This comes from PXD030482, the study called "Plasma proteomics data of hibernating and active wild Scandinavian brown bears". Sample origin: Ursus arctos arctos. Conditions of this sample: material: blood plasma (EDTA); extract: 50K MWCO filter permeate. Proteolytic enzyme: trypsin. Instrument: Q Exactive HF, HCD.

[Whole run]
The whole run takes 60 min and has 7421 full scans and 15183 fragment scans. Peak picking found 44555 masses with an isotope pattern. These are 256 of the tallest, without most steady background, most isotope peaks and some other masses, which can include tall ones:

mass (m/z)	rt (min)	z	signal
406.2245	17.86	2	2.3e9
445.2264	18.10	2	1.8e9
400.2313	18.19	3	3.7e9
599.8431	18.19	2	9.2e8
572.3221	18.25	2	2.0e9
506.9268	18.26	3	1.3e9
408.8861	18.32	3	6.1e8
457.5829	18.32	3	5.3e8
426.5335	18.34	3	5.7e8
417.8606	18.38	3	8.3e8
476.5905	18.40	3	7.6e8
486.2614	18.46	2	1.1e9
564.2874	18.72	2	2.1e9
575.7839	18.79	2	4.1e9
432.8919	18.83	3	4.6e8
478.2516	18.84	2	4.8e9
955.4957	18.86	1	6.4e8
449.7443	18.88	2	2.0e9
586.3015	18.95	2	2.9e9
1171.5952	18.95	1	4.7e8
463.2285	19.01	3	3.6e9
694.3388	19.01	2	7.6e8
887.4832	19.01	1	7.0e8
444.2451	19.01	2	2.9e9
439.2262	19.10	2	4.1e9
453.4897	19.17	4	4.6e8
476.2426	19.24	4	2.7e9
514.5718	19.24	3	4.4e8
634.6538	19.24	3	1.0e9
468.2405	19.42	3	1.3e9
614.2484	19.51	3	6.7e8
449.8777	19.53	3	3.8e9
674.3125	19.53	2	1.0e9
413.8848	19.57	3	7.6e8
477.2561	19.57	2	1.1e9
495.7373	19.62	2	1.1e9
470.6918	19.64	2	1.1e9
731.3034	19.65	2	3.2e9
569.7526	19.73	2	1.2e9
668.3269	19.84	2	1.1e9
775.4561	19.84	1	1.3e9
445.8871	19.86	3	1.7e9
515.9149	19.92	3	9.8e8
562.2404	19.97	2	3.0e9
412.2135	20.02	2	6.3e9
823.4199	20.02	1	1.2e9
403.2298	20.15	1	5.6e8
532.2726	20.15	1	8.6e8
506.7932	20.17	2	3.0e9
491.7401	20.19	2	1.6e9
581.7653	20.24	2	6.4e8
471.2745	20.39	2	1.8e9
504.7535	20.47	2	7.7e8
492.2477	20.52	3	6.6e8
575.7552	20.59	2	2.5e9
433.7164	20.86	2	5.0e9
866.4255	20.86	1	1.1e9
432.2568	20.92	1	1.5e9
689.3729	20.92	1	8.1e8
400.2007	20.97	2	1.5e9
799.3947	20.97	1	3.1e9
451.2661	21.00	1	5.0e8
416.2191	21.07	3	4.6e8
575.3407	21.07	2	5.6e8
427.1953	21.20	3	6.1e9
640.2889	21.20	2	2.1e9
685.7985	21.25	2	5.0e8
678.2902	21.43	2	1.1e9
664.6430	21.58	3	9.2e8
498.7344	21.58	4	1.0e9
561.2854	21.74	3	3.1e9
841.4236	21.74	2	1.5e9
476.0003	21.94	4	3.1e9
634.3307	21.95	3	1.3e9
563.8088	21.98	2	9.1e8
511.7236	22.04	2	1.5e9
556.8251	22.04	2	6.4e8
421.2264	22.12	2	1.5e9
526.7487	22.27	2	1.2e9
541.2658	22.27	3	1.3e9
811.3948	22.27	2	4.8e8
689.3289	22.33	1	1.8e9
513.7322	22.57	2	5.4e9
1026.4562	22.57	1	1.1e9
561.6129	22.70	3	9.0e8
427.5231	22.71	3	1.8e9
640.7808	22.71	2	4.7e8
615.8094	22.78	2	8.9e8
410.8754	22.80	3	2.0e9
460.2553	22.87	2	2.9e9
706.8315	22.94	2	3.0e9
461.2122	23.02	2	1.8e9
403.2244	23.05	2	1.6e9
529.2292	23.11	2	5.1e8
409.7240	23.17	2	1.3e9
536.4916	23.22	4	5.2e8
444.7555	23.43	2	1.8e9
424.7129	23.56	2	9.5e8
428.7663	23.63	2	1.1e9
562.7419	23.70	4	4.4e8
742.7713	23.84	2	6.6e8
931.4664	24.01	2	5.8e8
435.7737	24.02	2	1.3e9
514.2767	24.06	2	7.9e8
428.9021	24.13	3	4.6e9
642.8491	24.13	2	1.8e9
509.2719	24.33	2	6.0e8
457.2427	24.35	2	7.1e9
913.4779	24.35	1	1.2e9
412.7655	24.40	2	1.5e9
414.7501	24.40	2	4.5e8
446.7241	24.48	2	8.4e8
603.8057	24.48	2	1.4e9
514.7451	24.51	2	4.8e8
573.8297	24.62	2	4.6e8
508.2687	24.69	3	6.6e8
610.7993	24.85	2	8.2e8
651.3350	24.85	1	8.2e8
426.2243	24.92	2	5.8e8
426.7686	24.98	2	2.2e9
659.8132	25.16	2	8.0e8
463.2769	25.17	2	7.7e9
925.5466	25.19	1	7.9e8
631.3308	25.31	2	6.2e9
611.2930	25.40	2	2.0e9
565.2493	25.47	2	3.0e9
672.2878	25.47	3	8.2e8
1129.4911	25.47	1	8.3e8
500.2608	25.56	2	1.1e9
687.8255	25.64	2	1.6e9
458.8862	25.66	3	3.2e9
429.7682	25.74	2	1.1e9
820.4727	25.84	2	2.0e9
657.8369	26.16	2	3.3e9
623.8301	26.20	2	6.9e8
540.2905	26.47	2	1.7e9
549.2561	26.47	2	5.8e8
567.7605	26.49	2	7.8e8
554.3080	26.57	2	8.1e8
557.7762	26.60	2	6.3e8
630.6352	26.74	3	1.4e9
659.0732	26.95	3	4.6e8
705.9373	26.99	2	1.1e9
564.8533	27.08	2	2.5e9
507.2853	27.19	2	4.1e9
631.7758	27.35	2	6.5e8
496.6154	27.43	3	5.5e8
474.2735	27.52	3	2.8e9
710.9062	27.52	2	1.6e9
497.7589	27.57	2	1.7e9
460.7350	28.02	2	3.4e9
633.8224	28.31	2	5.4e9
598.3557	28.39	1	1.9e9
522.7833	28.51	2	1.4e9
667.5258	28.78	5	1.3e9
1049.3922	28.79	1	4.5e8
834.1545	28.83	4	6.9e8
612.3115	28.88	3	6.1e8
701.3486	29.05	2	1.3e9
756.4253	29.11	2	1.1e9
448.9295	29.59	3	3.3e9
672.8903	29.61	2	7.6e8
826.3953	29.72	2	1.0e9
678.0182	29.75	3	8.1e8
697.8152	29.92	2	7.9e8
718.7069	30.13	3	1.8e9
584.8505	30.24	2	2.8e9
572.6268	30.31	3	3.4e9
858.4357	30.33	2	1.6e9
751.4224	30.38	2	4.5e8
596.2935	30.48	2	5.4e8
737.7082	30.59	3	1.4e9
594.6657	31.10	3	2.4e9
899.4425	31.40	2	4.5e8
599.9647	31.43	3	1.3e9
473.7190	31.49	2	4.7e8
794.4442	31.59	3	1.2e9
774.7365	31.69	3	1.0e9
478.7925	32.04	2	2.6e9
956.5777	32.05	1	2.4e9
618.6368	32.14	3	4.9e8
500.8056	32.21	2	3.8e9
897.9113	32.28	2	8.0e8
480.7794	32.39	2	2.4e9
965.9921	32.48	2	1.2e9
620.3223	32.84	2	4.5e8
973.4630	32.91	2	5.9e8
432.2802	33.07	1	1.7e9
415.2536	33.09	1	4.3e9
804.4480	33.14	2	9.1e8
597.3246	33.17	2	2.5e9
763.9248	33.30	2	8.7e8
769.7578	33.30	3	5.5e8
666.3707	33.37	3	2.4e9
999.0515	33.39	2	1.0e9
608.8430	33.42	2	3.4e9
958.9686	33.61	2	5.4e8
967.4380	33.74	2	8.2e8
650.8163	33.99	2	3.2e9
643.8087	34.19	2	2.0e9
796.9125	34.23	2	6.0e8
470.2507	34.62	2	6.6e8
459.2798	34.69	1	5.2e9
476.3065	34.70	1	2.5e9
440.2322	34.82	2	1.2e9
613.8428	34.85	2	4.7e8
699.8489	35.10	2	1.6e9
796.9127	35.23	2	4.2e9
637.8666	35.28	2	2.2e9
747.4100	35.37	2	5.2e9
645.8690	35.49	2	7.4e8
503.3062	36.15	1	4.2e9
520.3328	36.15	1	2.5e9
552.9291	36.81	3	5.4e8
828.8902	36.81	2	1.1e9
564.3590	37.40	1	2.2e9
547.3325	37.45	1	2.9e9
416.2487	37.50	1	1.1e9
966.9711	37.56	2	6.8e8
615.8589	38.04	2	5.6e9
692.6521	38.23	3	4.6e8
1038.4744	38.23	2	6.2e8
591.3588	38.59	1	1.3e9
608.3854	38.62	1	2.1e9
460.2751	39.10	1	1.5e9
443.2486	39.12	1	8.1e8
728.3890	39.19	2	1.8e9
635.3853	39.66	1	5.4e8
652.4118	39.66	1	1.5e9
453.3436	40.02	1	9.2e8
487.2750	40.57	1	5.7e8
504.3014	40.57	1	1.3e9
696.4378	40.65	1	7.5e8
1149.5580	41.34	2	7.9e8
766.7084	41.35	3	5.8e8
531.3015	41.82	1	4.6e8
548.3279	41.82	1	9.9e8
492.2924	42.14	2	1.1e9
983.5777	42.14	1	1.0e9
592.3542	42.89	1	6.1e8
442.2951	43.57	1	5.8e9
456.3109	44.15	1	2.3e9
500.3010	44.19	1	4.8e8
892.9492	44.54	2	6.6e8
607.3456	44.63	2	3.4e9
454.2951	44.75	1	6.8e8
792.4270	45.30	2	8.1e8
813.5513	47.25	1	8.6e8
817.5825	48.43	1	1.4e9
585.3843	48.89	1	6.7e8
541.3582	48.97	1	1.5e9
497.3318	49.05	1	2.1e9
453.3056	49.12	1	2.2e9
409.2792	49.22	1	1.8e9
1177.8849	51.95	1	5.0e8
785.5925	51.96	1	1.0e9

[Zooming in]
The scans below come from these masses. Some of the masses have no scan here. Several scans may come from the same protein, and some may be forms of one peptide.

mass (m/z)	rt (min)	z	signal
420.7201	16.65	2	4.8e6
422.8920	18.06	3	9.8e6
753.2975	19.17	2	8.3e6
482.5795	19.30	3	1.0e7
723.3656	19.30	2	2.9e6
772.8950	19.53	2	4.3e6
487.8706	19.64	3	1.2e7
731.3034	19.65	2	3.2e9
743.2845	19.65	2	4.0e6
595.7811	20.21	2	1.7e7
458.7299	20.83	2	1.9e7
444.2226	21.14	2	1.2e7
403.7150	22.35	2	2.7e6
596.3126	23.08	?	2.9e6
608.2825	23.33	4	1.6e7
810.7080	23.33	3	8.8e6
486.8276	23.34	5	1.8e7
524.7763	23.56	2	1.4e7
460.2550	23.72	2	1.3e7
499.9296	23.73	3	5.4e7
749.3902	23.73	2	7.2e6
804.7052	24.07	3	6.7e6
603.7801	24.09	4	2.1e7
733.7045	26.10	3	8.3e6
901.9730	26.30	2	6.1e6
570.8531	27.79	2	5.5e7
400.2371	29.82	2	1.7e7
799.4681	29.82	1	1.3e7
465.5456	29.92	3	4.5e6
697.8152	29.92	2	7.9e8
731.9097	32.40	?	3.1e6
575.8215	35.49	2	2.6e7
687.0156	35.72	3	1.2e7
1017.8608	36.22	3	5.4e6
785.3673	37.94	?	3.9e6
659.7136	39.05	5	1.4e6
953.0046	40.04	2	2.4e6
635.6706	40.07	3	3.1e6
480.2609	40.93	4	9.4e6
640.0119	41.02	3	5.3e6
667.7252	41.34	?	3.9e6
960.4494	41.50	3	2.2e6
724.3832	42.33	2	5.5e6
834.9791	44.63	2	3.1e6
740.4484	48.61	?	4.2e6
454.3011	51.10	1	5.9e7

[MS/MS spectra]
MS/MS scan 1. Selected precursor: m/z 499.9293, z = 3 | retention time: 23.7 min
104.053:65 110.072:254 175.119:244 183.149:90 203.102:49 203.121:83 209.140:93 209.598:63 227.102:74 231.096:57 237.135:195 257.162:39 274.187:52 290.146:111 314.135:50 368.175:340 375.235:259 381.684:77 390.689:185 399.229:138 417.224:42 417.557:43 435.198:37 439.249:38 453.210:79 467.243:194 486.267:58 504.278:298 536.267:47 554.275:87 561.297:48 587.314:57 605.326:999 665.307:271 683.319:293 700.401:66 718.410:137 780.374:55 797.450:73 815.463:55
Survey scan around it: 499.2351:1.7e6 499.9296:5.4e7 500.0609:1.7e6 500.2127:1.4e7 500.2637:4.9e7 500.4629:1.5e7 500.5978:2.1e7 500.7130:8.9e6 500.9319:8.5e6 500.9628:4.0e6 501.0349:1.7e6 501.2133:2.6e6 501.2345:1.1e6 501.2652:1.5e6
Labelled peaks:
  104.053 imm M
  110.072 imm H
  175.119 y1
  203.102 internal TE-CO
  203.121 a2
  209.140 internal VH-CO
  227.102 internal EP
  231.096 internal TE
  237.135 internal VH
  257.162 y2-NH3
  274.187 y2
  314.135 internal SEP
  368.175 b3
  375.235 y3
  381.684 b7-H2O++
  390.689 b7++
  399.229 y7-H2O++
  439.249 a4
  453.210 internal HVSE
  467.243 b4
  486.267 y4-H2O
  504.278 y4
  536.267 b5-H2O
  554.275 b5
  587.314 y5-H2O
  605.326 y5
  665.307 b6-H2O
  683.319 b6
  700.401 y6-H2O
  718.410 y6
  780.374 b7
  797.450 y7-H2O
  815.463 y7
Leading candidate: MVHVSEPLTETVR 99%

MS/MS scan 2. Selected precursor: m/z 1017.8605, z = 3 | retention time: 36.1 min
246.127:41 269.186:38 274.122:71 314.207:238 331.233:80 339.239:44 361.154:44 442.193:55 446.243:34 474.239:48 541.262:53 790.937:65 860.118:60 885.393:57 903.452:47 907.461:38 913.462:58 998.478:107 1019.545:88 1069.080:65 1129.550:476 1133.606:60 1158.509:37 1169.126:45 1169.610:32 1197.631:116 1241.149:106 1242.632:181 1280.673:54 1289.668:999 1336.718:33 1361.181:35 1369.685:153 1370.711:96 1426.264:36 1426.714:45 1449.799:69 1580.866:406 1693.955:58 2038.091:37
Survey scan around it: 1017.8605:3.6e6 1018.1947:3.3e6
Labelled peaks:
  246.127 internal LC(+57.02)-CO
  274.122 internal LC(+57.02)
  314.207 b3
  339.239 internal PLK
  442.193 internal PSGAE
  446.243 a4
  474.239 b4
  541.262 internal PSGAEV
  790.937 y14++
  903.452 y8
  913.462 y25+++
  1019.545 y18++
  1069.080 y19++
  1129.550 y10
  1133.606 y20++
  1169.126 y21++
  1197.631 y22++
  1241.149 y23++
  1242.632 y11
  1280.673 y24-H2O++
  1289.668 y24++
  1361.181 y25-NH3++
  1369.685 y25++
  1580.866 y14
  1693.955 y15
  2038.091 y18
Leading candidate: SLLC(+57.02)PSGAEVSEQLPLKLPENVVEESAR 99%

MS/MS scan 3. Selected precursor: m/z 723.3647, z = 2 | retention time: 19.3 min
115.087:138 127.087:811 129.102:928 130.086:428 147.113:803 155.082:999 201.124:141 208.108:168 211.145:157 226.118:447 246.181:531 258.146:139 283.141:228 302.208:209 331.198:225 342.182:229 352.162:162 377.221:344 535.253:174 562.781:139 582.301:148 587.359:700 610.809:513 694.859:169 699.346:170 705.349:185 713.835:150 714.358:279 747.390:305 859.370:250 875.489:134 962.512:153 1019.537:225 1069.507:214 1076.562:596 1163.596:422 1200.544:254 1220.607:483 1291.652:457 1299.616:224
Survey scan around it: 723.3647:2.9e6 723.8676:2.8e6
Labelled peaks:
  127.087 a2
  129.102 y1-H2O
  130.086 y1-NH3
  147.113 y1
  155.082 b2
  208.108 b3-H2O
  211.145 internal PL
  226.118 b3
  246.181 y2
  283.141 b4
  342.182 internal PLM
  352.162 b5-H2O
  377.221 y3
  535.253 b12++
  582.301 y11++
  587.359 y5
  610.809 y12++
  694.859 y14++
  699.346 b9
  714.358 p-H2O++
  747.390 y6
  859.370 b10
  875.489 y7
  962.512 y8
  1019.537 y9
  1069.507 b12
  1076.562 y10
  1163.596 y11
  1200.544 b13
  1220.607 y12
  1291.652 y13
  1299.616 b14
Leading candidate: GPAGSGGSKC(+57.02)PLMVK 99%

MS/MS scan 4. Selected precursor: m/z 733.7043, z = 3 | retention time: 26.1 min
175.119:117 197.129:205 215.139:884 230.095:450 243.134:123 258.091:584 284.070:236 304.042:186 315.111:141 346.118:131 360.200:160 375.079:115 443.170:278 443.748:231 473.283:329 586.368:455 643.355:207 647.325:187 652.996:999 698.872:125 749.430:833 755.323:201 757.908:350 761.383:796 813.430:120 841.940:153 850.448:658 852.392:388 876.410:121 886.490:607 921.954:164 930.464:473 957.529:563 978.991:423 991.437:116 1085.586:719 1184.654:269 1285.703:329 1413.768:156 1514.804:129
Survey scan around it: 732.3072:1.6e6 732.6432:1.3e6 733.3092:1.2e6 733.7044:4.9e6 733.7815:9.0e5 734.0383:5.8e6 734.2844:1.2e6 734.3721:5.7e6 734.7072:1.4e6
Labelled peaks:
  175.119 y1
  215.139 a2
  230.095 internal PC(+57.02)-CO
  243.134 b2
  258.091 internal PC(+57.02)
  315.111 internal PC(+57.02)G
  346.118 internal C(+57.02)GQ
  360.200 y3
  443.170 internal PC(+57.02)GQ
  443.748 y7++
  473.283 y4
  586.368 y5
  643.355 y11++
  652.996 y17+++
  698.872 y12-NH3++
  749.430 y6
  757.908 y13++
  813.430 y14-NH3++
  841.940 y15-NH3++
  850.448 y15++
  886.490 y7
  921.954 y16-NH3++
  930.464 y16++
  957.529 y8
  978.991 y17++
  1085.586 y9
  1184.654 y10
  1285.703 y11
  1413.768 y12
  1514.804 y13
Leading candidate: ELPC(+57.02)GQTQTVQAHYILNAR 99%

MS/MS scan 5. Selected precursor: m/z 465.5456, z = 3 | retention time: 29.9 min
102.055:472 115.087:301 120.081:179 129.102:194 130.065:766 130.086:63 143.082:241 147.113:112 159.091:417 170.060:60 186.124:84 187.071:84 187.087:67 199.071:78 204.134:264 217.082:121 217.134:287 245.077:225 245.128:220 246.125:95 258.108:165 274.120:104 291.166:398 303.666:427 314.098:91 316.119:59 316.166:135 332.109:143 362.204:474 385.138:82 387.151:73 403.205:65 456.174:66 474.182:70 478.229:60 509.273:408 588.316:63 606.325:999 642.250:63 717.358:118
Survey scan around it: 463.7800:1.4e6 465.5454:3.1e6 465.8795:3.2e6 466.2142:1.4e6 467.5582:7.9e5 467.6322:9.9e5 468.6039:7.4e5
Labelled peaks:
  102.055 imm E
  115.087 a2
  120.081 imm F
  129.102 y1-H2O
  130.086 y1-NH3
  143.082 b2
  147.113 y1
  159.091 imm W
  186.124 y2-H2O
  187.071 internal AD
  199.071 internal ES-H2O
  204.134 y2
  217.082 internal ES
  217.134 internal PF-CO
  245.077 internal DE
  245.128 internal PF
  246.125 internal SW-CO
  258.108 b3
  274.120 internal SW
  291.166 y3
  303.666 y6++
  314.098 internal DES-H2O
  316.166 internal PFA
  332.109 internal DES
  362.204 y4
  387.151 b4
  456.174 b5-H2O
  474.182 b5
  509.273 y5
  588.316 y6-H2O
  606.325 y6
  642.250 b6-H2O
  717.358 y7-H2O
Leading candidate: AADESWEPFASGK 99%

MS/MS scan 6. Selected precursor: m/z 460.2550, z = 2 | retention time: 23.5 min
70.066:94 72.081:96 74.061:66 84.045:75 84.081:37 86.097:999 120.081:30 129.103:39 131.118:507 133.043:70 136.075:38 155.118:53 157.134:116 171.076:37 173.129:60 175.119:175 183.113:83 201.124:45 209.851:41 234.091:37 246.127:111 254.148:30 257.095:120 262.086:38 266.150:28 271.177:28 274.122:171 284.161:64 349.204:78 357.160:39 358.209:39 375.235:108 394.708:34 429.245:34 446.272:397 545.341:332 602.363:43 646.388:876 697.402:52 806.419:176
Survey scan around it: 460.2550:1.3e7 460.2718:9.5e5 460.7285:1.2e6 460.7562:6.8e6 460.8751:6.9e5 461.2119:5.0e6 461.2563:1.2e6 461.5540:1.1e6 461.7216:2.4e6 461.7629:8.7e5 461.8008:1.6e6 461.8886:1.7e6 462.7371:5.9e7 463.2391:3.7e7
Labelled peaks:
  72.081 imm V
  74.061 imm T
  86.097 imm L/I
  133.043 imm C(cam)
  173.129 internal TV-CO
  175.119 y1
  183.113 internal TV-H2O
  201.124 internal TV
  234.091 internal C(+57.02)T-CO
  246.127 a2
  262.086 internal C(+57.02)T
  271.177 y2-NH3
  274.122 b2
  357.160 b3-H2O
  358.209 y3-NH3
  375.235 y3
  394.708 y7-H2O++
  429.245 y4-NH3
  446.272 y4
  545.341 y5
  646.388 y6
  806.419 y7
Leading candidate: LC(+57.02)TVASLR 99%

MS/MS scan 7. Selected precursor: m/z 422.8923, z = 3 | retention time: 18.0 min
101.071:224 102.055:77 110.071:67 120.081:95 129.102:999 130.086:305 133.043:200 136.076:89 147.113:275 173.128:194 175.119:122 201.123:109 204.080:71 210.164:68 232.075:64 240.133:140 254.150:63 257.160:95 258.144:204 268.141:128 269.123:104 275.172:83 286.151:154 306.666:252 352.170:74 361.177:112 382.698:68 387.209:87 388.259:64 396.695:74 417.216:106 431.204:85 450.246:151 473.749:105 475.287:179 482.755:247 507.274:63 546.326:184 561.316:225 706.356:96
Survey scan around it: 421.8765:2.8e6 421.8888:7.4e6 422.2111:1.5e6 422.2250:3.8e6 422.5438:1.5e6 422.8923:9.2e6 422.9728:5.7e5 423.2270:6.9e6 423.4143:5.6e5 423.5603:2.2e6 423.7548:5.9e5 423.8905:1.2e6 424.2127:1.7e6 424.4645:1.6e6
Labelled peaks:
  101.071 imm Q
  102.055 a1
  120.081 imm F
  129.102 y1-H2O
  130.086 y1-NH3
  133.043 imm C(cam)
  147.113 y1
  173.128 internal SL-CO
  201.123 internal SL
  204.080 internal C(+57.02)A-CO
  232.075 internal C(+57.02)A
  257.160 y2-H2O
  258.144 y2-NH3
  268.141 b2-H2O
  269.123 b2-NH3
  275.172 y2
  286.151 b2
  352.170 b5-H2O++
  361.177 b5++
  388.259 y3
  396.695 b6++
  417.216 p-NH3+++
  431.204 b7-H2O++
  475.287 y4
  482.755 y8-NH3++
  546.326 y5
  561.316 b4
  706.356 y6
Leading candidate: ERFKC(+57.02)ASLQK 99%

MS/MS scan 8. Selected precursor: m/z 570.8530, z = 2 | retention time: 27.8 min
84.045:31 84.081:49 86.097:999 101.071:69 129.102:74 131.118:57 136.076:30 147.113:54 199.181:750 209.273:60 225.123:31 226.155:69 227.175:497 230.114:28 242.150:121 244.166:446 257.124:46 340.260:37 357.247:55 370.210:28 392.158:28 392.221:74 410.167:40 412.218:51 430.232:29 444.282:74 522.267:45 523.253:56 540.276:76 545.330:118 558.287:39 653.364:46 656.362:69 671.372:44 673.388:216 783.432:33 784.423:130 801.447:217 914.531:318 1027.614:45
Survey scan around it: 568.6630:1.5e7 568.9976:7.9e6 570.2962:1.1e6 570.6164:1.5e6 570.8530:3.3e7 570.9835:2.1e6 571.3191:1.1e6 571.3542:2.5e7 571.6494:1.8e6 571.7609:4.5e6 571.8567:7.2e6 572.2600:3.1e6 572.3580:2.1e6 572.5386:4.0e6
Labelled peaks:
  84.045 imm Q-NH3
  84.081 imm K-NH3
  86.097 imm L/I
  101.071 imm Q
  129.102 y1-H2O
  147.113 y1
  199.181 a2
  226.155 y2-H2O
  227.175 b2
  230.114 internal QT
  242.150 internal LQ
  244.166 y2
  257.124 internal QQ
  340.260 b3
  357.247 y3
  370.210 internal LQQ
  392.221 y7-H2O++
  430.232 internal QTSL
  444.282 y4
  545.330 y5
  656.362 y6-NH3
  673.388 y6
  783.432 y7-H2O
  784.423 y7-NH3
  801.447 y7
  914.531 y8
  1027.614 y9
Leading candidate: LLLQQTSLPK 99%

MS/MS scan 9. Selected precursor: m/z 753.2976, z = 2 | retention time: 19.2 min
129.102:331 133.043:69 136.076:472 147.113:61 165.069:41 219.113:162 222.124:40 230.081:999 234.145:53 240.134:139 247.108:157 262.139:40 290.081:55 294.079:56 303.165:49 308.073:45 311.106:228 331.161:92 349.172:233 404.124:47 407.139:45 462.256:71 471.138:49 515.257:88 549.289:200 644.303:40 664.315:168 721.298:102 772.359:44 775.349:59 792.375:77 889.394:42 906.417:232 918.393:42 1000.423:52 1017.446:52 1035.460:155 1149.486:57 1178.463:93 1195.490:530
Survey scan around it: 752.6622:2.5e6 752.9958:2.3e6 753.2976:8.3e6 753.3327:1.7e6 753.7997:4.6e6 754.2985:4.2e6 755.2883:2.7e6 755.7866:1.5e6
Labelled peaks:
  129.102 y1-H2O
  133.043 imm C(cam)
  136.076 imm Y
  147.113 y1
  234.145 y2
  247.108 b2-CH4SO
  290.081 internal C(+57.02)E
  308.073 internal M(+15.99)C(+57.02)
  311.106 b2
  331.161 y3-H2O
  349.172 y3
  404.124 internal C(+57.02)EN
  407.139 b3-CH4SO
  462.256 y4
  471.138 b3
  549.289 y5
  664.315 y6
  721.298 p-CH4SO++
  775.349 y7-NH3
  792.375 y7
  889.394 y8-NH3
  906.417 y8
  1017.446 y9-H2O
  1035.460 y9
  1178.463 y10-NH3
  1195.490 y10
Leading candidate: YM(+15.99)C(+57.02)ENQDSIS(+27.99)SK 45%; alternatively YM(+15.99)C(+57.02)ENQDSISS(+27.99)K 45%
The site of the modification is ambiguous.

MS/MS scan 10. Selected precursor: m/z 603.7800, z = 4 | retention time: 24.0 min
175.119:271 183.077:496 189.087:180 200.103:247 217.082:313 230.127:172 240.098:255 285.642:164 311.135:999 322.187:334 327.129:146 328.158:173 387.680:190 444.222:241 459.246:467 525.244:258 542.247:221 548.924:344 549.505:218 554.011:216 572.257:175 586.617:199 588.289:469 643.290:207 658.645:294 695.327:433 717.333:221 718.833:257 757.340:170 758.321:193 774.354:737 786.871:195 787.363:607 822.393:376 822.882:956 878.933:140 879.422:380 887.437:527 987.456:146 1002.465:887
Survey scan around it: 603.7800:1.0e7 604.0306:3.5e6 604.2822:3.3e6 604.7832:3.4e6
Labelled peaks: no ion series assigned
Leading candidate: no confident match

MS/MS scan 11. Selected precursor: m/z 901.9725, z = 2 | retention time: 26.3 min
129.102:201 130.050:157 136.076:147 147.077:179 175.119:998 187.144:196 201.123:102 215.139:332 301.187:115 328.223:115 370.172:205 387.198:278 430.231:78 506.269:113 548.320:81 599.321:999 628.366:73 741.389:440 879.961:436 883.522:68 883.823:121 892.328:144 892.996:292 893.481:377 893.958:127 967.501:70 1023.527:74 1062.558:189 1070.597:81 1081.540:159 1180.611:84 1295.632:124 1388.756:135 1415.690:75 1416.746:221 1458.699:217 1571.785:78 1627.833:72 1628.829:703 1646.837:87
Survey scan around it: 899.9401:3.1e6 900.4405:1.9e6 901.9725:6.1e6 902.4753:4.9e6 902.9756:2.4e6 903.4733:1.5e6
Labelled peaks:
  136.076 imm Y
  175.119 y1
  187.144 a2
  215.139 b2
  328.223 b3
  370.172 y3-NH3
  387.198 y3
  599.321 y11++
  741.389 y7
  967.501 y9-NH3
  1062.558 b9
  1081.540 y10-NH3
  1180.611 y11-NH3
  1295.632 y12-NH3
  1388.756 a13
  1416.746 b13
  1458.699 y13-NH3
  1571.785 y14-NH3
  1628.829 b15
Leading candidate: TLIYDVNSRPSGIPDR 40%

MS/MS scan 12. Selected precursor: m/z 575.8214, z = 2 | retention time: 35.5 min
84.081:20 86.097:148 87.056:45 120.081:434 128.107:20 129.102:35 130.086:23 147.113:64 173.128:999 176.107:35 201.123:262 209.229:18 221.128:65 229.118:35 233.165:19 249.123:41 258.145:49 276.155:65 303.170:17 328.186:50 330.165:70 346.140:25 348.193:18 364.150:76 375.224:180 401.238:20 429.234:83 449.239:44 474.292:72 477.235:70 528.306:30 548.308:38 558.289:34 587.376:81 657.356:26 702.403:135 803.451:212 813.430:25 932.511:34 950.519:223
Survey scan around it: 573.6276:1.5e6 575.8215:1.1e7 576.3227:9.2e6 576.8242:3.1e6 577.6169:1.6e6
Labelled peaks:
  84.081 imm K-NH3
  86.097 imm L/I
  120.081 imm F
  129.102 y1-H2O
  130.086 y1-NH3
  147.113 y1
  173.128 a2
  201.123 b2
  221.128 internal FT-CO
  229.118 internal DL
  249.123 internal FT
  258.145 y2-H2O
  276.155 y2
  328.186 internal DLV
  330.165 internal TDL
  346.140 internal FTD-H2O
  348.193 b3
  364.150 internal FTD
  375.224 y3
  429.234 internal TDLV
  449.239 b4
  474.292 y4
  477.235 internal LFTD
  587.376 y5
  702.403 y6
  803.451 y7
  932.511 y8-H2O
  950.519 y8
Leading candidate: SLFTDLVVEK 99%

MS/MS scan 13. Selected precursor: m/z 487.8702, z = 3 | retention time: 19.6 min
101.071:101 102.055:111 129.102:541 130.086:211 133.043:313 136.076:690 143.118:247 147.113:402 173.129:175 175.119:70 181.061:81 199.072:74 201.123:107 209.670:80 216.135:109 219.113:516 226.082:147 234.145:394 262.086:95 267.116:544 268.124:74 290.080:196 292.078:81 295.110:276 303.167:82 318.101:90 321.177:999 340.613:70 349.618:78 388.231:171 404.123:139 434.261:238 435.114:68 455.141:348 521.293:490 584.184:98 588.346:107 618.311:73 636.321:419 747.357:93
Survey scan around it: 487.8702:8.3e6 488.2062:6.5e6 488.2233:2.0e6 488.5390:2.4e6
Labelled peaks:
  101.071 imm Q
  102.055 imm E
  129.102 y1-H2O
  130.086 y1-NH3
  133.043 imm C(cam)
  136.076 imm Y
  147.113 y1
  173.129 internal SI-CO
  201.123 internal SI
  216.135 y2-H2O
  234.145 y2
  262.086 internal C(+57.02)E-CO
  267.116 a2
  290.080 internal C(+57.02)E
  292.078 internal MC(+57.02)
  295.110 b2
  303.167 y3-H2O
  321.177 y3
  404.123 internal C(+57.02)EN
  434.261 y4
  455.141 b3
  521.293 y5
  584.184 b4
  618.311 y6-H2O
  636.321 y6
  747.357 y7-NH3
Leading candidate: YMC(+57.02)ENQDSISSK 99%

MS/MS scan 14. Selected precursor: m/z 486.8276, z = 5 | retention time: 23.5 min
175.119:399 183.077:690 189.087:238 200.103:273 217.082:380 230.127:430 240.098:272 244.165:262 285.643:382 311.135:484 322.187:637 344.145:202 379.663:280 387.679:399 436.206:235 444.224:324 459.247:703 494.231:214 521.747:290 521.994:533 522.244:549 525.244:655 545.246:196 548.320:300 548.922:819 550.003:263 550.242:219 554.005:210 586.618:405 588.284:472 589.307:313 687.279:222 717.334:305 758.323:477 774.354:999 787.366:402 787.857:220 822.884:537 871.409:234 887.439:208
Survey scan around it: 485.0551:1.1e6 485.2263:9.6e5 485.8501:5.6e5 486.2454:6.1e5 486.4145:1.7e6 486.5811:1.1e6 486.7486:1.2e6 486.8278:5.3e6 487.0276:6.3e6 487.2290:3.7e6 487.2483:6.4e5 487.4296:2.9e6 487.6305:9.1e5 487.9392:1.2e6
Labelled peaks:
  175.119 y1
  183.077 b2-H2O
  189.087 internal SE-CO
  200.103 internal AQ
  217.082 internal SE
  230.127 y3++
  285.643 y4-H2O++
  311.135 b3-H2O
  322.187 y2
  344.145 internal N(+0.98)DL
  387.679 y6++
  444.224 y7++
  459.247 y3
  525.244 y12+++
  548.922 y13+++
  550.242 y9-H2O++
  586.618 y14+++
  588.284 y4
  717.334 y5
  774.354 y6
  787.366 y12++
  822.884 y13++
  887.439 y7
Leading candidate: EAQQSEIAHRYN(+0.98)DLGEEHFR 85%; alternatively EAQQSEIAHR(+0.98)YNDLGEEHFR 5%
The site of the modification is ambiguous.

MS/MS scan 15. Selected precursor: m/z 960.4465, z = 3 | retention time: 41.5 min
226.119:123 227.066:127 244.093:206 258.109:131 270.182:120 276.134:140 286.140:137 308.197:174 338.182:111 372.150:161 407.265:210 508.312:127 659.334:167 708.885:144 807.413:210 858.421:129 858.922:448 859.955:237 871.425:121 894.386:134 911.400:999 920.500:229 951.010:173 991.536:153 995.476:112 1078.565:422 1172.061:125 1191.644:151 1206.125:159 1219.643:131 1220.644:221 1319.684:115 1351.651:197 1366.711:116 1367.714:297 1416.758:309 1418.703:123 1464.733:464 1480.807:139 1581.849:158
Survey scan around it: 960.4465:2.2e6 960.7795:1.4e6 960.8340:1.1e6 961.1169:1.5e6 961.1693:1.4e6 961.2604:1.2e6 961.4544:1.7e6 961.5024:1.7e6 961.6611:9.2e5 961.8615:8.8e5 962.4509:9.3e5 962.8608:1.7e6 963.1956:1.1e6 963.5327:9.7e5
Labelled peaks:
  244.093 y2-H2O
  308.197 internal PPL
  372.150 y3-H2O
  407.265 internal PPLV
  508.312 internal PPLVT
  659.334 b12++
  871.425 b16++
  894.386 b8-NH3
  911.400 b8
  1172.061 b22++
  1418.703 b13
Leading candidate: HKDDNPGFPPLVTPEPDALC(+57.02)AAFQEN 60%

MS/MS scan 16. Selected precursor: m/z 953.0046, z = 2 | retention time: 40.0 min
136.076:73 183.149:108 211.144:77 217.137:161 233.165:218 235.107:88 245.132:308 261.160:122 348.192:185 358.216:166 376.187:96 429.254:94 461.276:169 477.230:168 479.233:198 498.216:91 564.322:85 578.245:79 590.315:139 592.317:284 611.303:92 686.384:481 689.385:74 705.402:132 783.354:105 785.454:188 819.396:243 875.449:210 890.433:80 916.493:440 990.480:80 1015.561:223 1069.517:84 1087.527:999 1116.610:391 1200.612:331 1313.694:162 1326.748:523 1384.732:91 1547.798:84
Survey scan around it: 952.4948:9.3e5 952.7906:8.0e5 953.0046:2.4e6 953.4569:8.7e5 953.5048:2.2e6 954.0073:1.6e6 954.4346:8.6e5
Labelled peaks:
  136.076 imm Y
  183.149 internal LP-CO
  211.144 internal LP
  217.137 a2
  235.107 internal YA
  245.132 b2
  348.192 internal IYA
  358.216 b3
  461.276 internal LIYA
  477.230 y5
  564.322 a5
  590.315 y6
  592.317 b5
  611.303 internal PDGEVI
  689.385 y7
  705.402 b6
  875.449 y9
  990.480 y10
  1069.517 y11-H2O
  1087.527 y11
  1200.612 y12
  1313.694 y13
  1384.732 y14
  1547.798 y15
Leading candidate: MLIYAILPDGEVIGDSAK 99%

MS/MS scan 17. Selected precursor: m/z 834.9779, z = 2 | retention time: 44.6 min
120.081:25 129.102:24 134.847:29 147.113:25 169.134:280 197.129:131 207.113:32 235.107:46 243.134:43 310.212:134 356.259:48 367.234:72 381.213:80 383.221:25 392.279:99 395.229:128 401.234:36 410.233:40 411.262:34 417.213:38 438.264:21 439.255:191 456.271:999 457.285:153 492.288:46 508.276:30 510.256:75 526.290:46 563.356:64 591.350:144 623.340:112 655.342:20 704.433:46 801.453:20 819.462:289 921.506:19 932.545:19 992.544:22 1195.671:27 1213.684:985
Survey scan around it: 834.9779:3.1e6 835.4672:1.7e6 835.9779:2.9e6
Labelled peaks: no ion series assigned
Leading candidate: not identified

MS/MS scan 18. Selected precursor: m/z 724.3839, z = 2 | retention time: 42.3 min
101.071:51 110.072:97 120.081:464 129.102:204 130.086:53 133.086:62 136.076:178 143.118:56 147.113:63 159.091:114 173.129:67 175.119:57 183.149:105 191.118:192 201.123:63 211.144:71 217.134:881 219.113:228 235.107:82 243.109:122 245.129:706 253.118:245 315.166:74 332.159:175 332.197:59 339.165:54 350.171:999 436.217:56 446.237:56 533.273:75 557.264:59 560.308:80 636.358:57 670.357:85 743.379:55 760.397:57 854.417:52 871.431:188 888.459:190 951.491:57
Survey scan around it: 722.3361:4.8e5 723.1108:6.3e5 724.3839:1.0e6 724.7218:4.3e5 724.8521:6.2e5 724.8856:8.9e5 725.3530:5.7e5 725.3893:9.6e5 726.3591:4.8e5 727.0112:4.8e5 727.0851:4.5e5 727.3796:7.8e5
Labelled peaks:
  101.071 imm Q
  120.081 imm F
  173.129 internal SL-CO
  183.149 internal PL-CO
  191.118 a2
  201.123 internal SL
  211.144 internal PL
  217.134 internal PF-CO
  219.113 b2
  235.107 y2-H2O
  243.109 internal NQ
  245.129 internal PF
  253.118 y2
  315.166 internal LNS
  332.159 y3-H2O
  332.197 b3
  350.171 y3
  446.237 b4
  533.273 b5
  560.308 y5
  670.357 y6-H2O
  743.379 b7-NH3
  760.397 b7
  871.431 b8-NH3
  888.459 b8
Leading candidate: AFLNSLNQPLPFS 99%

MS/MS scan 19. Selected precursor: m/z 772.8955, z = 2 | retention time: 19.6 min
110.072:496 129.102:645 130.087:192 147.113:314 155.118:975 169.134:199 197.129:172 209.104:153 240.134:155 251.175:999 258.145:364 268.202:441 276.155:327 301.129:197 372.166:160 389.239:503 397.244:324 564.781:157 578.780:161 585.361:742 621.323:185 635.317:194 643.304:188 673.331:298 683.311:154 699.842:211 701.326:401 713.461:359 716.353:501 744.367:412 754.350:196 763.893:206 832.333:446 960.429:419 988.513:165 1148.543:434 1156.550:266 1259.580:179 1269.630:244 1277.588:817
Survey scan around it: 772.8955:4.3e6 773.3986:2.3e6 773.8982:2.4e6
Labelled peaks:
  129.102 y1-H2O
  130.087 y1-NH3
  147.113 y1
  169.134 internal PV-CO
  197.129 internal PV
  251.175 b2-NH3
  258.145 y2-H2O
  268.202 b2
  276.155 y2
  389.239 y3
  397.244 b3
  578.780 b9++
  585.361 y5
  635.317 b10++
  699.842 b11++
  713.461 y6
  763.893 p-H2O++
  832.333 b6
  960.429 b7
  988.513 y8
  1148.543 y9
  1156.550 b9
  1259.580 y10-H2O
  1269.630 b10
  1277.588 y10
Leading candidate: (+26.02)-LKEC(+57.02)C(+57.02)DKPVLEK 80%

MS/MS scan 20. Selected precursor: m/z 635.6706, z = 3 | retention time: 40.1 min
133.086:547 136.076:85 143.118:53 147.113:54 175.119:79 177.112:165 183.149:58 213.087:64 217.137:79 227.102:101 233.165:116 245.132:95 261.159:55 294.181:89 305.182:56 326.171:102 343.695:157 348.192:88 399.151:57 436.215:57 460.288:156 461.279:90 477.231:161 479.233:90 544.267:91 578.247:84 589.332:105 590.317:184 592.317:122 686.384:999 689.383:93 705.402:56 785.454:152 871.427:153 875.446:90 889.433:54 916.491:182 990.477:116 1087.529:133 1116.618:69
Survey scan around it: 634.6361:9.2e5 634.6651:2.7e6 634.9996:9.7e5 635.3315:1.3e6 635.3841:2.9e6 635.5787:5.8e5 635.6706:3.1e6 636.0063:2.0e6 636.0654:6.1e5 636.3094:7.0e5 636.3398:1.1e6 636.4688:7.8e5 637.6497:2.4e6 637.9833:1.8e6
The same neutral mass as scan 16, at another charge and at about the same time. Shared peaks include scan 16's b5, b6, y5, y6, y7, y9, y10 and y11.
Labelled peaks:
  136.076 imm Y
  147.113 y1
  217.137 a2
  245.132 b2
  305.182 y3
  326.171 internal LPD
  348.192 internal IYA
  399.151 internal PDGE
  461.279 internal LIYA
  477.231 y5
  544.267 y11++
  590.317 y6
  592.317 b5
  689.383 y7
  705.402 b6
  875.446 y9
  990.477 y10
  1087.529 y11
Leading candidate: MLIYAILPDGEVIGDSAK 99%

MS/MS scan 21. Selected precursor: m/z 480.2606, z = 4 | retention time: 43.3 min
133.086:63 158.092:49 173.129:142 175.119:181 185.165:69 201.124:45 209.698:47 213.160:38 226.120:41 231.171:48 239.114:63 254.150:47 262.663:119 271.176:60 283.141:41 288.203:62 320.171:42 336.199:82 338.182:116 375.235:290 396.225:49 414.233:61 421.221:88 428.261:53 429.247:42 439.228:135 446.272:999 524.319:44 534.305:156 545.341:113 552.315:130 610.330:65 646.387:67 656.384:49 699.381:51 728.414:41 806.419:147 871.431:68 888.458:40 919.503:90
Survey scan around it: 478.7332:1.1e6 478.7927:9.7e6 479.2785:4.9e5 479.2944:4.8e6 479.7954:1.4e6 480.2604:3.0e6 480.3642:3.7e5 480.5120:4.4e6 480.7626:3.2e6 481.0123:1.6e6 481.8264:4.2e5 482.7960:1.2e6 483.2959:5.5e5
Against scan 6, this peptide measures about 998.52 Da heavier. Recurring here: that scan's y1, y3, y4, y5, y6 and y7.
Labelled peaks:
  158.092 y1-NH3
  173.129 a2
  175.119 y1
  201.124 b2
  239.114 internal HT
  271.176 y2-NH3
  288.203 y2
  320.171 b3-H2O
  338.182 b3
  375.235 y3
  414.233 internal GDKL
  421.221 b4-H2O
  428.261 y4-H2O
  429.247 y4-NH3
  439.228 b4
  446.272 y4
  524.319 a5
  534.305 b5-H2O
  545.341 y5
  552.315 b5
  610.330 y11++
  646.387 y6
  699.381 b6
  806.419 y7
  871.431 b8
  919.503 y8
Leading candidate: SLHTLFGDKLC(+57.02)TVASLR 99%

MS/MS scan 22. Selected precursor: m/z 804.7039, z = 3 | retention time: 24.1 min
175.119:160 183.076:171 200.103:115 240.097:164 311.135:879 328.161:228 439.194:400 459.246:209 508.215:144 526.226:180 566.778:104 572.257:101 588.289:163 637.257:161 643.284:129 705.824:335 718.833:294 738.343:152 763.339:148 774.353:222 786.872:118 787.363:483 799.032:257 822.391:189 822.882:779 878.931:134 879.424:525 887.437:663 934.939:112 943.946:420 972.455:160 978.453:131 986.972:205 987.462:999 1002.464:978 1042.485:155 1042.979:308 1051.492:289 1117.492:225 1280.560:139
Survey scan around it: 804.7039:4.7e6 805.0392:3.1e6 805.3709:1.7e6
Labelled peaks: no ion series assigned
Leading candidate: unknown

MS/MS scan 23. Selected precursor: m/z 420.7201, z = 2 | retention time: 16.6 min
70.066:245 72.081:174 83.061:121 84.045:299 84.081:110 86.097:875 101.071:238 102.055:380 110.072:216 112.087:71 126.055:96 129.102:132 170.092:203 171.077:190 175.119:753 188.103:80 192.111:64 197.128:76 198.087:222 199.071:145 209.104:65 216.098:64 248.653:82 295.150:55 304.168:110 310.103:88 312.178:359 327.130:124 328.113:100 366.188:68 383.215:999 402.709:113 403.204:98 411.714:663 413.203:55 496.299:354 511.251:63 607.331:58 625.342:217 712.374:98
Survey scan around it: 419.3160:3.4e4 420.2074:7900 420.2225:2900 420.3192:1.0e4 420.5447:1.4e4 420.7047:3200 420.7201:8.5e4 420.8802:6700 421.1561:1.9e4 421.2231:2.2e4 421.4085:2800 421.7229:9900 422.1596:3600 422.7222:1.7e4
Labelled peaks:
  84.045 imm E-H2O
  86.097 imm L/I
  101.071 a1
  102.055 imm E
  110.072 imm H
  112.087 imm R-NH3
  175.119 y1
  188.103 a2
  198.087 b2-H2O
  199.071 b2-NH3
  209.104 internal AH
  216.098 b2
  248.653 y4++
  295.150 y2-NH3
  304.168 y5-H2O++
  312.178 y2
  327.130 b3-H2O
  328.113 b3-NH3
  366.188 y3-NH3
  383.215 y3
  411.714 p-H2O++
  496.299 y4
  511.251 b5-H2O
  607.331 y5-H2O
  625.342 y5
  712.374 y6
Leading candidate: QSEIAHR 99%

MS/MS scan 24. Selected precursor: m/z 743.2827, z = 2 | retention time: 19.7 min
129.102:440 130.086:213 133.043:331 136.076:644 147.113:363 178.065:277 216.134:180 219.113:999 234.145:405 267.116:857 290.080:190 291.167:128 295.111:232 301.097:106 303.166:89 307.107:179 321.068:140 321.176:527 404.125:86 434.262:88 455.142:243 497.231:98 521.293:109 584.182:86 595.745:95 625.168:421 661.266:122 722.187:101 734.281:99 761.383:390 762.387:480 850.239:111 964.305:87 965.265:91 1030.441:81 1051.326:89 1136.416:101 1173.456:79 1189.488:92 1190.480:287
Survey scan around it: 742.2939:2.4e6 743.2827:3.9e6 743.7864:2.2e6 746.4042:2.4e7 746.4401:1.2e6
Relative to scan 13, the neutral mass is about 23.96 Da heavier. Shared peaks include that scan's b2, b3, y1, y2, y3, y4 and y5.
Labelled peaks:
  129.102 y1-H2O
  130.086 y1-NH3
  133.043 imm C(cam)
  136.076 imm Y
  147.113 y1
  216.134 y2-H2O
  234.145 y2
  267.116 a2
  295.111 b2
  303.166 y3-H2O
  321.176 y3
  434.262 y4
  455.142 b3
  521.293 y5
  722.187 b5
  734.281 p-H2O++
  850.239 b6
  965.265 b7
Leading candidate: YMC(+57.02)ENQDSISSK with an aluminium ion in place of three protons (+23.958 Da); the site is not settled 90%

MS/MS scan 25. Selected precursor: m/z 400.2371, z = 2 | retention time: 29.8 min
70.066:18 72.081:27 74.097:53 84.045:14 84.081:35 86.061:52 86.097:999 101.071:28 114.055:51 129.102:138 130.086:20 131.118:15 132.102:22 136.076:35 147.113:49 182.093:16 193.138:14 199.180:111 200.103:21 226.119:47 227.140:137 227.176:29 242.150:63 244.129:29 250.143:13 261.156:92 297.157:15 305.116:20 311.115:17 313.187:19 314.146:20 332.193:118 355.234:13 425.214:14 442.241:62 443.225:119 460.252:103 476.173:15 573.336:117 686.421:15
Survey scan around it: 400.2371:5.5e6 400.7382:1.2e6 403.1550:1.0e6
Labelled peaks:
  84.045 imm Q-NH3
  84.081 imm K-NH3
  86.061 a1
  86.097 imm L/I
  101.071 imm Q
  114.055 b1
  129.102 y1-H2O
  130.086 y1-NH3
  147.113 y1
  199.180 internal LL-CO
  200.103 internal QA
  227.140 b2
  227.176 internal LL
  242.150 internal LQ
  244.129 y2-NH3
  261.156 y2
  313.187 internal LQA
  314.146 internal QAN
  332.193 y3
  355.234 internal LLQ
  442.241 y4-H2O
  443.225 y4-NH3
  460.252 y4
  573.336 y5
  686.421 y6
Leading candidate: (+42.01)-ALLQANK 99%

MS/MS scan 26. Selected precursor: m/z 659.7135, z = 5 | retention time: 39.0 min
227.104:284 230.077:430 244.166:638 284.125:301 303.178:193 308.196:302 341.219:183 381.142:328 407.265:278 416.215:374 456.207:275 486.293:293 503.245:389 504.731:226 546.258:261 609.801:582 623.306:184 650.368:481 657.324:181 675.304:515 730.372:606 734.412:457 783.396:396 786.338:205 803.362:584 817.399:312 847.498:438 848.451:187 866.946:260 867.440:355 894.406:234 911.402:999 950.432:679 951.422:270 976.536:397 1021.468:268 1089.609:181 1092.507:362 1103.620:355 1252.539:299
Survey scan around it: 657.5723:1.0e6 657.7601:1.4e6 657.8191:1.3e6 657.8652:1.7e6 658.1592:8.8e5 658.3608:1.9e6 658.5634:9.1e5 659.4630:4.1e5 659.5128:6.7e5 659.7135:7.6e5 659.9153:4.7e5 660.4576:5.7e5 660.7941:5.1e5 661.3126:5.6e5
Labelled peaks:
  284.125 internal PDA
  303.178 y2
  308.196 internal PPL
  407.265 internal PPLV
  456.207 b8++
  504.731 b9++
  546.258 y4
  609.801 b11++
  623.306 internal PEPDAL
  675.304 y5
  786.338 y6-NH3
  803.362 y6
  911.402 b8
  950.432 y7
  1021.468 y8
  1092.507 y9
  1252.539 y10
Leading candidate: HKDDNPGFPPLVTPEPDALC(+57.02)AAFQENEQR selected as M+2 90%

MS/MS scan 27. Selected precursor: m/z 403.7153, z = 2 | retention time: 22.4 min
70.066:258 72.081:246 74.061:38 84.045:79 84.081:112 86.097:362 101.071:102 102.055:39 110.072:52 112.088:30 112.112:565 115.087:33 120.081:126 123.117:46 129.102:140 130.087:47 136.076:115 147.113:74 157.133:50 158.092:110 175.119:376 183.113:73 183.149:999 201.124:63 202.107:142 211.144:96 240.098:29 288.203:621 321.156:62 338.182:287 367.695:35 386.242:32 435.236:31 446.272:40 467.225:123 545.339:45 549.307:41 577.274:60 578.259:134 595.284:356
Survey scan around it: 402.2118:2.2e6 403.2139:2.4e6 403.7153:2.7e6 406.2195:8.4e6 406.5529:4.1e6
Against scan 6, the neutral mass is about 113.08 Da lighter. The peaks in common include that scan's y1, y4 and y5.
Labelled peaks:
  72.081 imm V
  74.061 imm T
  86.097 imm L/I
  112.088 imm R-NH3
  158.092 y1-NH3
  175.119 y1
  288.203 y2
  446.272 y4
  545.339 y5
Leading candidate: C(+57.02)TVASLR 55%; alternatively LSC(+57.02)ASIR 30%
More than one sequence is compatible with the scan.

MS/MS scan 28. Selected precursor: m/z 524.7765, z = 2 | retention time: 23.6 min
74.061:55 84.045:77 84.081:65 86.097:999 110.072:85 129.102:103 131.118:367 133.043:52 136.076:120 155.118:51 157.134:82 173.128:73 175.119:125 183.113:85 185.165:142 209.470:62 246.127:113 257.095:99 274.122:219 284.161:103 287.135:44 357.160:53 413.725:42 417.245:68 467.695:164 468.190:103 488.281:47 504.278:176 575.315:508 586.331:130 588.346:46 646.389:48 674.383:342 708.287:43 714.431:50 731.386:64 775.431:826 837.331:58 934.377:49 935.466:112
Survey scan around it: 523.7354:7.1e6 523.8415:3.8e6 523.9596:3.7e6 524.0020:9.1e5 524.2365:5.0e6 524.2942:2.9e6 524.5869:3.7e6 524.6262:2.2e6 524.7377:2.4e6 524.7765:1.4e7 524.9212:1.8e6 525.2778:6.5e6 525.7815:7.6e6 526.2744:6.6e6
Compared with scan 6, the neutral mass is about 129.04 Da heavier. Recurring here: scan 6's b2. Shifted by that mass: scan 6's y3 to 504.278 (y4 here), y4 to 575.315 (y5 here), y5 to 674.383 (y6 here), y6 to 775.431 (y7 here), y7 to 935.466 (y8 here).
Labelled peaks:
  74.061 imm T
  84.045 imm E-H2O
  86.097 imm L/I
  133.043 imm C(cam)
  246.127 a2
  274.122 b2
  287.135 y2-NH3
  357.160 b3-H2O
  417.245 y3
  504.278 y4
  575.315 y5
  674.383 y6
  775.431 y7
  935.466 y8
Leading candidate: LC(+57.02)TVASLRE 99%

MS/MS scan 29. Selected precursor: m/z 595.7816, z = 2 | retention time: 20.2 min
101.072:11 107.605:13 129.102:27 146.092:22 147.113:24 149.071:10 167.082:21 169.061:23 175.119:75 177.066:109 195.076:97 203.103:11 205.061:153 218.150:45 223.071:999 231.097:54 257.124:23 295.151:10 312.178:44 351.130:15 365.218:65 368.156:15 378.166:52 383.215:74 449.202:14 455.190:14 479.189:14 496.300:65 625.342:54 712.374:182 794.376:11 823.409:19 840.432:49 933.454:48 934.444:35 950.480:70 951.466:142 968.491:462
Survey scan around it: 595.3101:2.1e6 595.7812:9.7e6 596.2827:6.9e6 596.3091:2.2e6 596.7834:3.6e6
Compared with scan 23, the neutral mass is about 350.12 Da heavier. Recurring here: scan 23's y1, y2, y3, y4, y5 and y6.
Labelled peaks:
  101.072 imm Q
  175.119 y1
  195.076 a2
  205.061 b2-H2O
  223.071 b2
  257.124 internal QQ
  295.151 y2-NH3
  312.178 y2
  351.130 b3
  383.215 y3
  479.189 b4
  496.300 y4
  625.342 y5
  712.374 y6
  823.409 y7-NH3
  840.432 y7
  950.480 y8-H2O
  951.466 y8-NH3
  968.491 y8
Leading candidate: EAQQSEIAHR and a sodium ion in place of a proton (+21.982 Da), position not fixed by the fragments 90%

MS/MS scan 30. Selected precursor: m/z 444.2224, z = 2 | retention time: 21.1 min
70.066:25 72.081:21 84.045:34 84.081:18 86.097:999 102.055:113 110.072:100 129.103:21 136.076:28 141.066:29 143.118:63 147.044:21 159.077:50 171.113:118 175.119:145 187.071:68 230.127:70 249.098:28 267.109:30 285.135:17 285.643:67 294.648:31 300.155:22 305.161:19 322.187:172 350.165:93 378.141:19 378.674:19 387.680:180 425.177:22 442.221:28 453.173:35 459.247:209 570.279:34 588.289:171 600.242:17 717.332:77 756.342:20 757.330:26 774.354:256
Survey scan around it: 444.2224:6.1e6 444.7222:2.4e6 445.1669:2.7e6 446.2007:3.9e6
Compared with scan 14, the neutral mass is about 1542.67 Da lighter. The peaks in common include that scan's y1, y2, y3, y4, y5, y6 and y6++.
Labelled peaks:
  84.045 imm E-H2O
  86.097 imm L/I
  102.055 imm E
  110.072 imm H
  143.118 a2
  159.077 internal GE-CO
  171.113 b2
  175.119 y1
  187.071 internal GE
  249.098 internal EH-H2O
  267.109 internal EH
  285.135 internal HF
  285.643 y4-H2O++
  294.648 y4++
  300.155 b3
  305.161 y2-NH3
  322.187 y2
  350.165 y5-H2O++
  378.674 y6-H2O++
  387.680 y6++
  442.221 y3-NH3
  453.173 internal GEEH
  459.247 y3
  570.279 y4-H2O
  588.289 y4
  717.332 y5
  756.342 y6-H2O
  757.330 y6-NH3
  774.354 y6
Leading candidate: LGEEHFR 99%

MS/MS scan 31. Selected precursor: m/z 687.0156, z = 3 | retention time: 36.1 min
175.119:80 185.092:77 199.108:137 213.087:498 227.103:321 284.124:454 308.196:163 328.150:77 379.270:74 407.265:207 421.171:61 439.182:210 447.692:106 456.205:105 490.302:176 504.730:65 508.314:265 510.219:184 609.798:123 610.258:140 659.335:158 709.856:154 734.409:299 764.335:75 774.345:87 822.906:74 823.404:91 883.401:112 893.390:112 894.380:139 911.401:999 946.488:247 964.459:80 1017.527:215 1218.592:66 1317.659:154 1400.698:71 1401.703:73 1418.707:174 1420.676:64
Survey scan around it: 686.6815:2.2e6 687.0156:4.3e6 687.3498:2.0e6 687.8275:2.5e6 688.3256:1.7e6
Labelled peaks:
  185.092 internal PD-CO
  199.108 internal TP
  213.087 internal PD
  227.103 internal PE
  284.124 internal PDA
  308.196 internal PPL
  328.150 internal TPE
  407.265 internal PPLV
  439.182 internal PEPD
  447.692 b8-NH3++
  456.205 b8++
  504.730 b9++
  508.314 internal PPLVT
  510.219 internal PEPDA
  609.798 b11++
  610.258 b5
  659.335 b12++
  709.856 b13++
  764.335 b7
  822.906 b15++
  823.404 b15++ isotope
  883.401 a8
  893.390 b8-H2O
  894.380 b8-NH3
  911.401 b8
  964.459 b18++
  1218.592 b11
  1317.659 b12
  1400.698 b13-H2O
  1401.703 b13-H2O isotope
  1418.707 b13
Leading candidate: HKDDNPGFPPLVTPEPDAL 90%

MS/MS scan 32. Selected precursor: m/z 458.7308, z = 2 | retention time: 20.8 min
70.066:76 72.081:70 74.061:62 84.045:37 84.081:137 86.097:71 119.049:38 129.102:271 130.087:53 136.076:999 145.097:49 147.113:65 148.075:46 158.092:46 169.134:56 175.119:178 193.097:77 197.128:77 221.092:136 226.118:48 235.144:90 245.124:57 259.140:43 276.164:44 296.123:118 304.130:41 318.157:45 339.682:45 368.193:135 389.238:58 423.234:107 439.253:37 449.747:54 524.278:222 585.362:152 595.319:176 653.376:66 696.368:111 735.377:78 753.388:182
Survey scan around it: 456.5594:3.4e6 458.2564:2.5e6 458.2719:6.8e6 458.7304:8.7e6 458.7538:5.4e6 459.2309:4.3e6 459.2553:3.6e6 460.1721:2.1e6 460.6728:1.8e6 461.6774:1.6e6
Labelled peaks:
  74.061 imm T
  136.076 imm Y
  158.092 y1-NH3
  175.119 y1
  193.097 a2
  221.092 b2
  259.140 y2-NH3
  276.164 y2
  304.130 b3-H2O
  339.682 y6-H2O++
  368.193 y7-H2O++
  423.234 y3
  524.278 y4
  595.319 y5
  696.368 y6
  735.377 y7-H2O
  753.388 y7
Leading candidate: YGTATFTR 99%

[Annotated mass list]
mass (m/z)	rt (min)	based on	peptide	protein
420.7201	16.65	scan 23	QSEIAHR	ALB
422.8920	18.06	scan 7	ERFKC(+57.02)ASLQK	ALB
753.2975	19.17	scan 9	YM(+15.99)C(+57.02)ENQDSIS(+27.99)SK (site uncertain)	ALB
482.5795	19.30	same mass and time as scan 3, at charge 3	GPAGSGGSKC(+57.02)PLMVK	TTR
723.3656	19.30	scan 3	GPAGSGGSKC(+57.02)PLMVK	TTR
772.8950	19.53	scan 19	(+26.02)-LKEC(+57.02)C(+57.02)DKPVLEK (uncertain)	ALB, if the peptide is right
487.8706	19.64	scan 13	YMC(+57.02)ENQDSISSK	ALB
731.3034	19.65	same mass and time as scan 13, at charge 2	YMC(+57.02)ENQDSISSK	ALB
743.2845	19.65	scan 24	YMC(+57.02)ENQDSISSK + an aluminium ion in place of three protons (+23.958 Da) (site open)	ALB
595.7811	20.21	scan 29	EAQQSEIAHR, carrying a sodium ion in place of a proton (+21.982 Da) at an undetermined site	ALB
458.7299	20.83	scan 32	YGTATFTR	Alpha-2-macroglobulin (A0A384CLK6)
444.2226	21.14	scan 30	LGEEHFR	ALB
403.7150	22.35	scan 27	C(+57.02)TVASLR (uncertain)	ALB, if the peptide is right
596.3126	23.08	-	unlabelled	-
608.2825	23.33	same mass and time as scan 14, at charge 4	EAQQSEIAHRYN(+0.98)DLGEEHFR (site uncertain)	ALB
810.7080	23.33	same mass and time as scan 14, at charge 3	EAQQSEIAHRYN(+0.98)DLGEEHFR (site uncertain)	ALB
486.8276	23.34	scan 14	EAQQSEIAHRYN(+0.98)DLGEEHFR (site uncertain)	ALB
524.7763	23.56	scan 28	LC(+57.02)TVASLRE	ALB
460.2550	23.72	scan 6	LC(+57.02)TVASLR	ALB
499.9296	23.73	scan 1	MVHVSEPLTETVR	Alpha-2-macroglobulin (A0A384CLK6)
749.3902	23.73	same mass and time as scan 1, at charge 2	MVHVSEPLTETVR	Alpha-2-macroglobulin (A0A384CLK6)
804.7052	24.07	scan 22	unlabelled	-
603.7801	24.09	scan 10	unlabelled	-
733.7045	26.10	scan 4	ELPC(+57.02)GQTQTVQAHYILNAR	Alpha-2-macroglobulin (A0A384CLK6)
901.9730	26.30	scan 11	TLIYDVNSRPSGIPDR (only a guess)	-
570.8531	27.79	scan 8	LLLQQTSLPK	Alpha-2-macroglobulin (A0A384CLK6)
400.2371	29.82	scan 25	(+42.01)-ALLQANK	AHSP
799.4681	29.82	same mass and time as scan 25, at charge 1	(+42.01)-ALLQANK	AHSP
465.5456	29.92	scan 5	AADESWEPFASGK	TTR
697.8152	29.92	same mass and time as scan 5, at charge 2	AADESWEPFASGK	TTR
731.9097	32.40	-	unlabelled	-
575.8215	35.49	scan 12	SLFTDLVVEK	Alpha-2-macroglobulin (A0A384CLK6)
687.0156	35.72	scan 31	HKDDNPGFPPLVTPEPDAL	ALB
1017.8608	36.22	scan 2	SLLC(+57.02)PSGAEVSEQLPLKLPENVVEESAR	Alpha-2-macroglobulin (A0A384CLK6)
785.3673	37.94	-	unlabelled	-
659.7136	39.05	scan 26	HKDDNPGFPPLVTPEPDALC(+57.02)AAFQENEQR selected as M+2	ALB
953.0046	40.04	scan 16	MLIYAILPDGEVIGDSAK	Alpha-2-macroglobulin (A0A384CLK6)
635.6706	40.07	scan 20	MLIYAILPDGEVIGDSAK	Alpha-2-macroglobulin (A0A384CLK6)
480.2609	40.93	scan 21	SLHTLFGDKLC(+57.02)TVASLR	ALB
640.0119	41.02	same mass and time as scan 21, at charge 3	SLHTLFGDKLC(+57.02)TVASLR	ALB
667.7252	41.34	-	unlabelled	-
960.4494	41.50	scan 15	HKDDNPGFPPLVTPEPDALC(+57.02)AAFQEN (uncertain)	ALB, if the peptide is right
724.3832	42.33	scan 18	AFLNSLNQPLPFS	AHSP
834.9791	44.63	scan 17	unlabelled	-
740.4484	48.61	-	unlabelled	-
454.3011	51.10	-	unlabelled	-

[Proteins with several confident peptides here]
- Scans 1, 2, 4, 8, 12, 16, 20 and 32: 7 peptides of Alpha-2-macroglobulin (LOC103669158, A0A384CLK6, Ursus maritimus). These scans cover residues 97-106, 492-510, 565-582, 748-760, 944-971, 1290-1297 and 1324-1333 of its 1500 residues.
- Scans 3 and 5: 2 peptides of Transthyretin (TTR, A0A384C416, Ursus maritimus). These scans cover residues 21-35 and 56-68 of its 147 residues.
- Scans 6, 7, 9, 13, 14, 21, 23, 24, 26, 28, 29, 30 and 31: 11 peptides of Albumin (ALB, A0A384C9B0, Ursus maritimus). These scans cover residues 25-44, 89-106, 129-157, 220-229 and 287-298 of its 608 residues. Scans 15, 19 and 27 may belong here too.
- Scans 18 and 25: 2 peptides of Alpha-hemoglobin-stabilizing protein (AHSP, A0A452R912, Ursus americanus). These scans cover residues 2-8 and 87-99 of its 99 residues.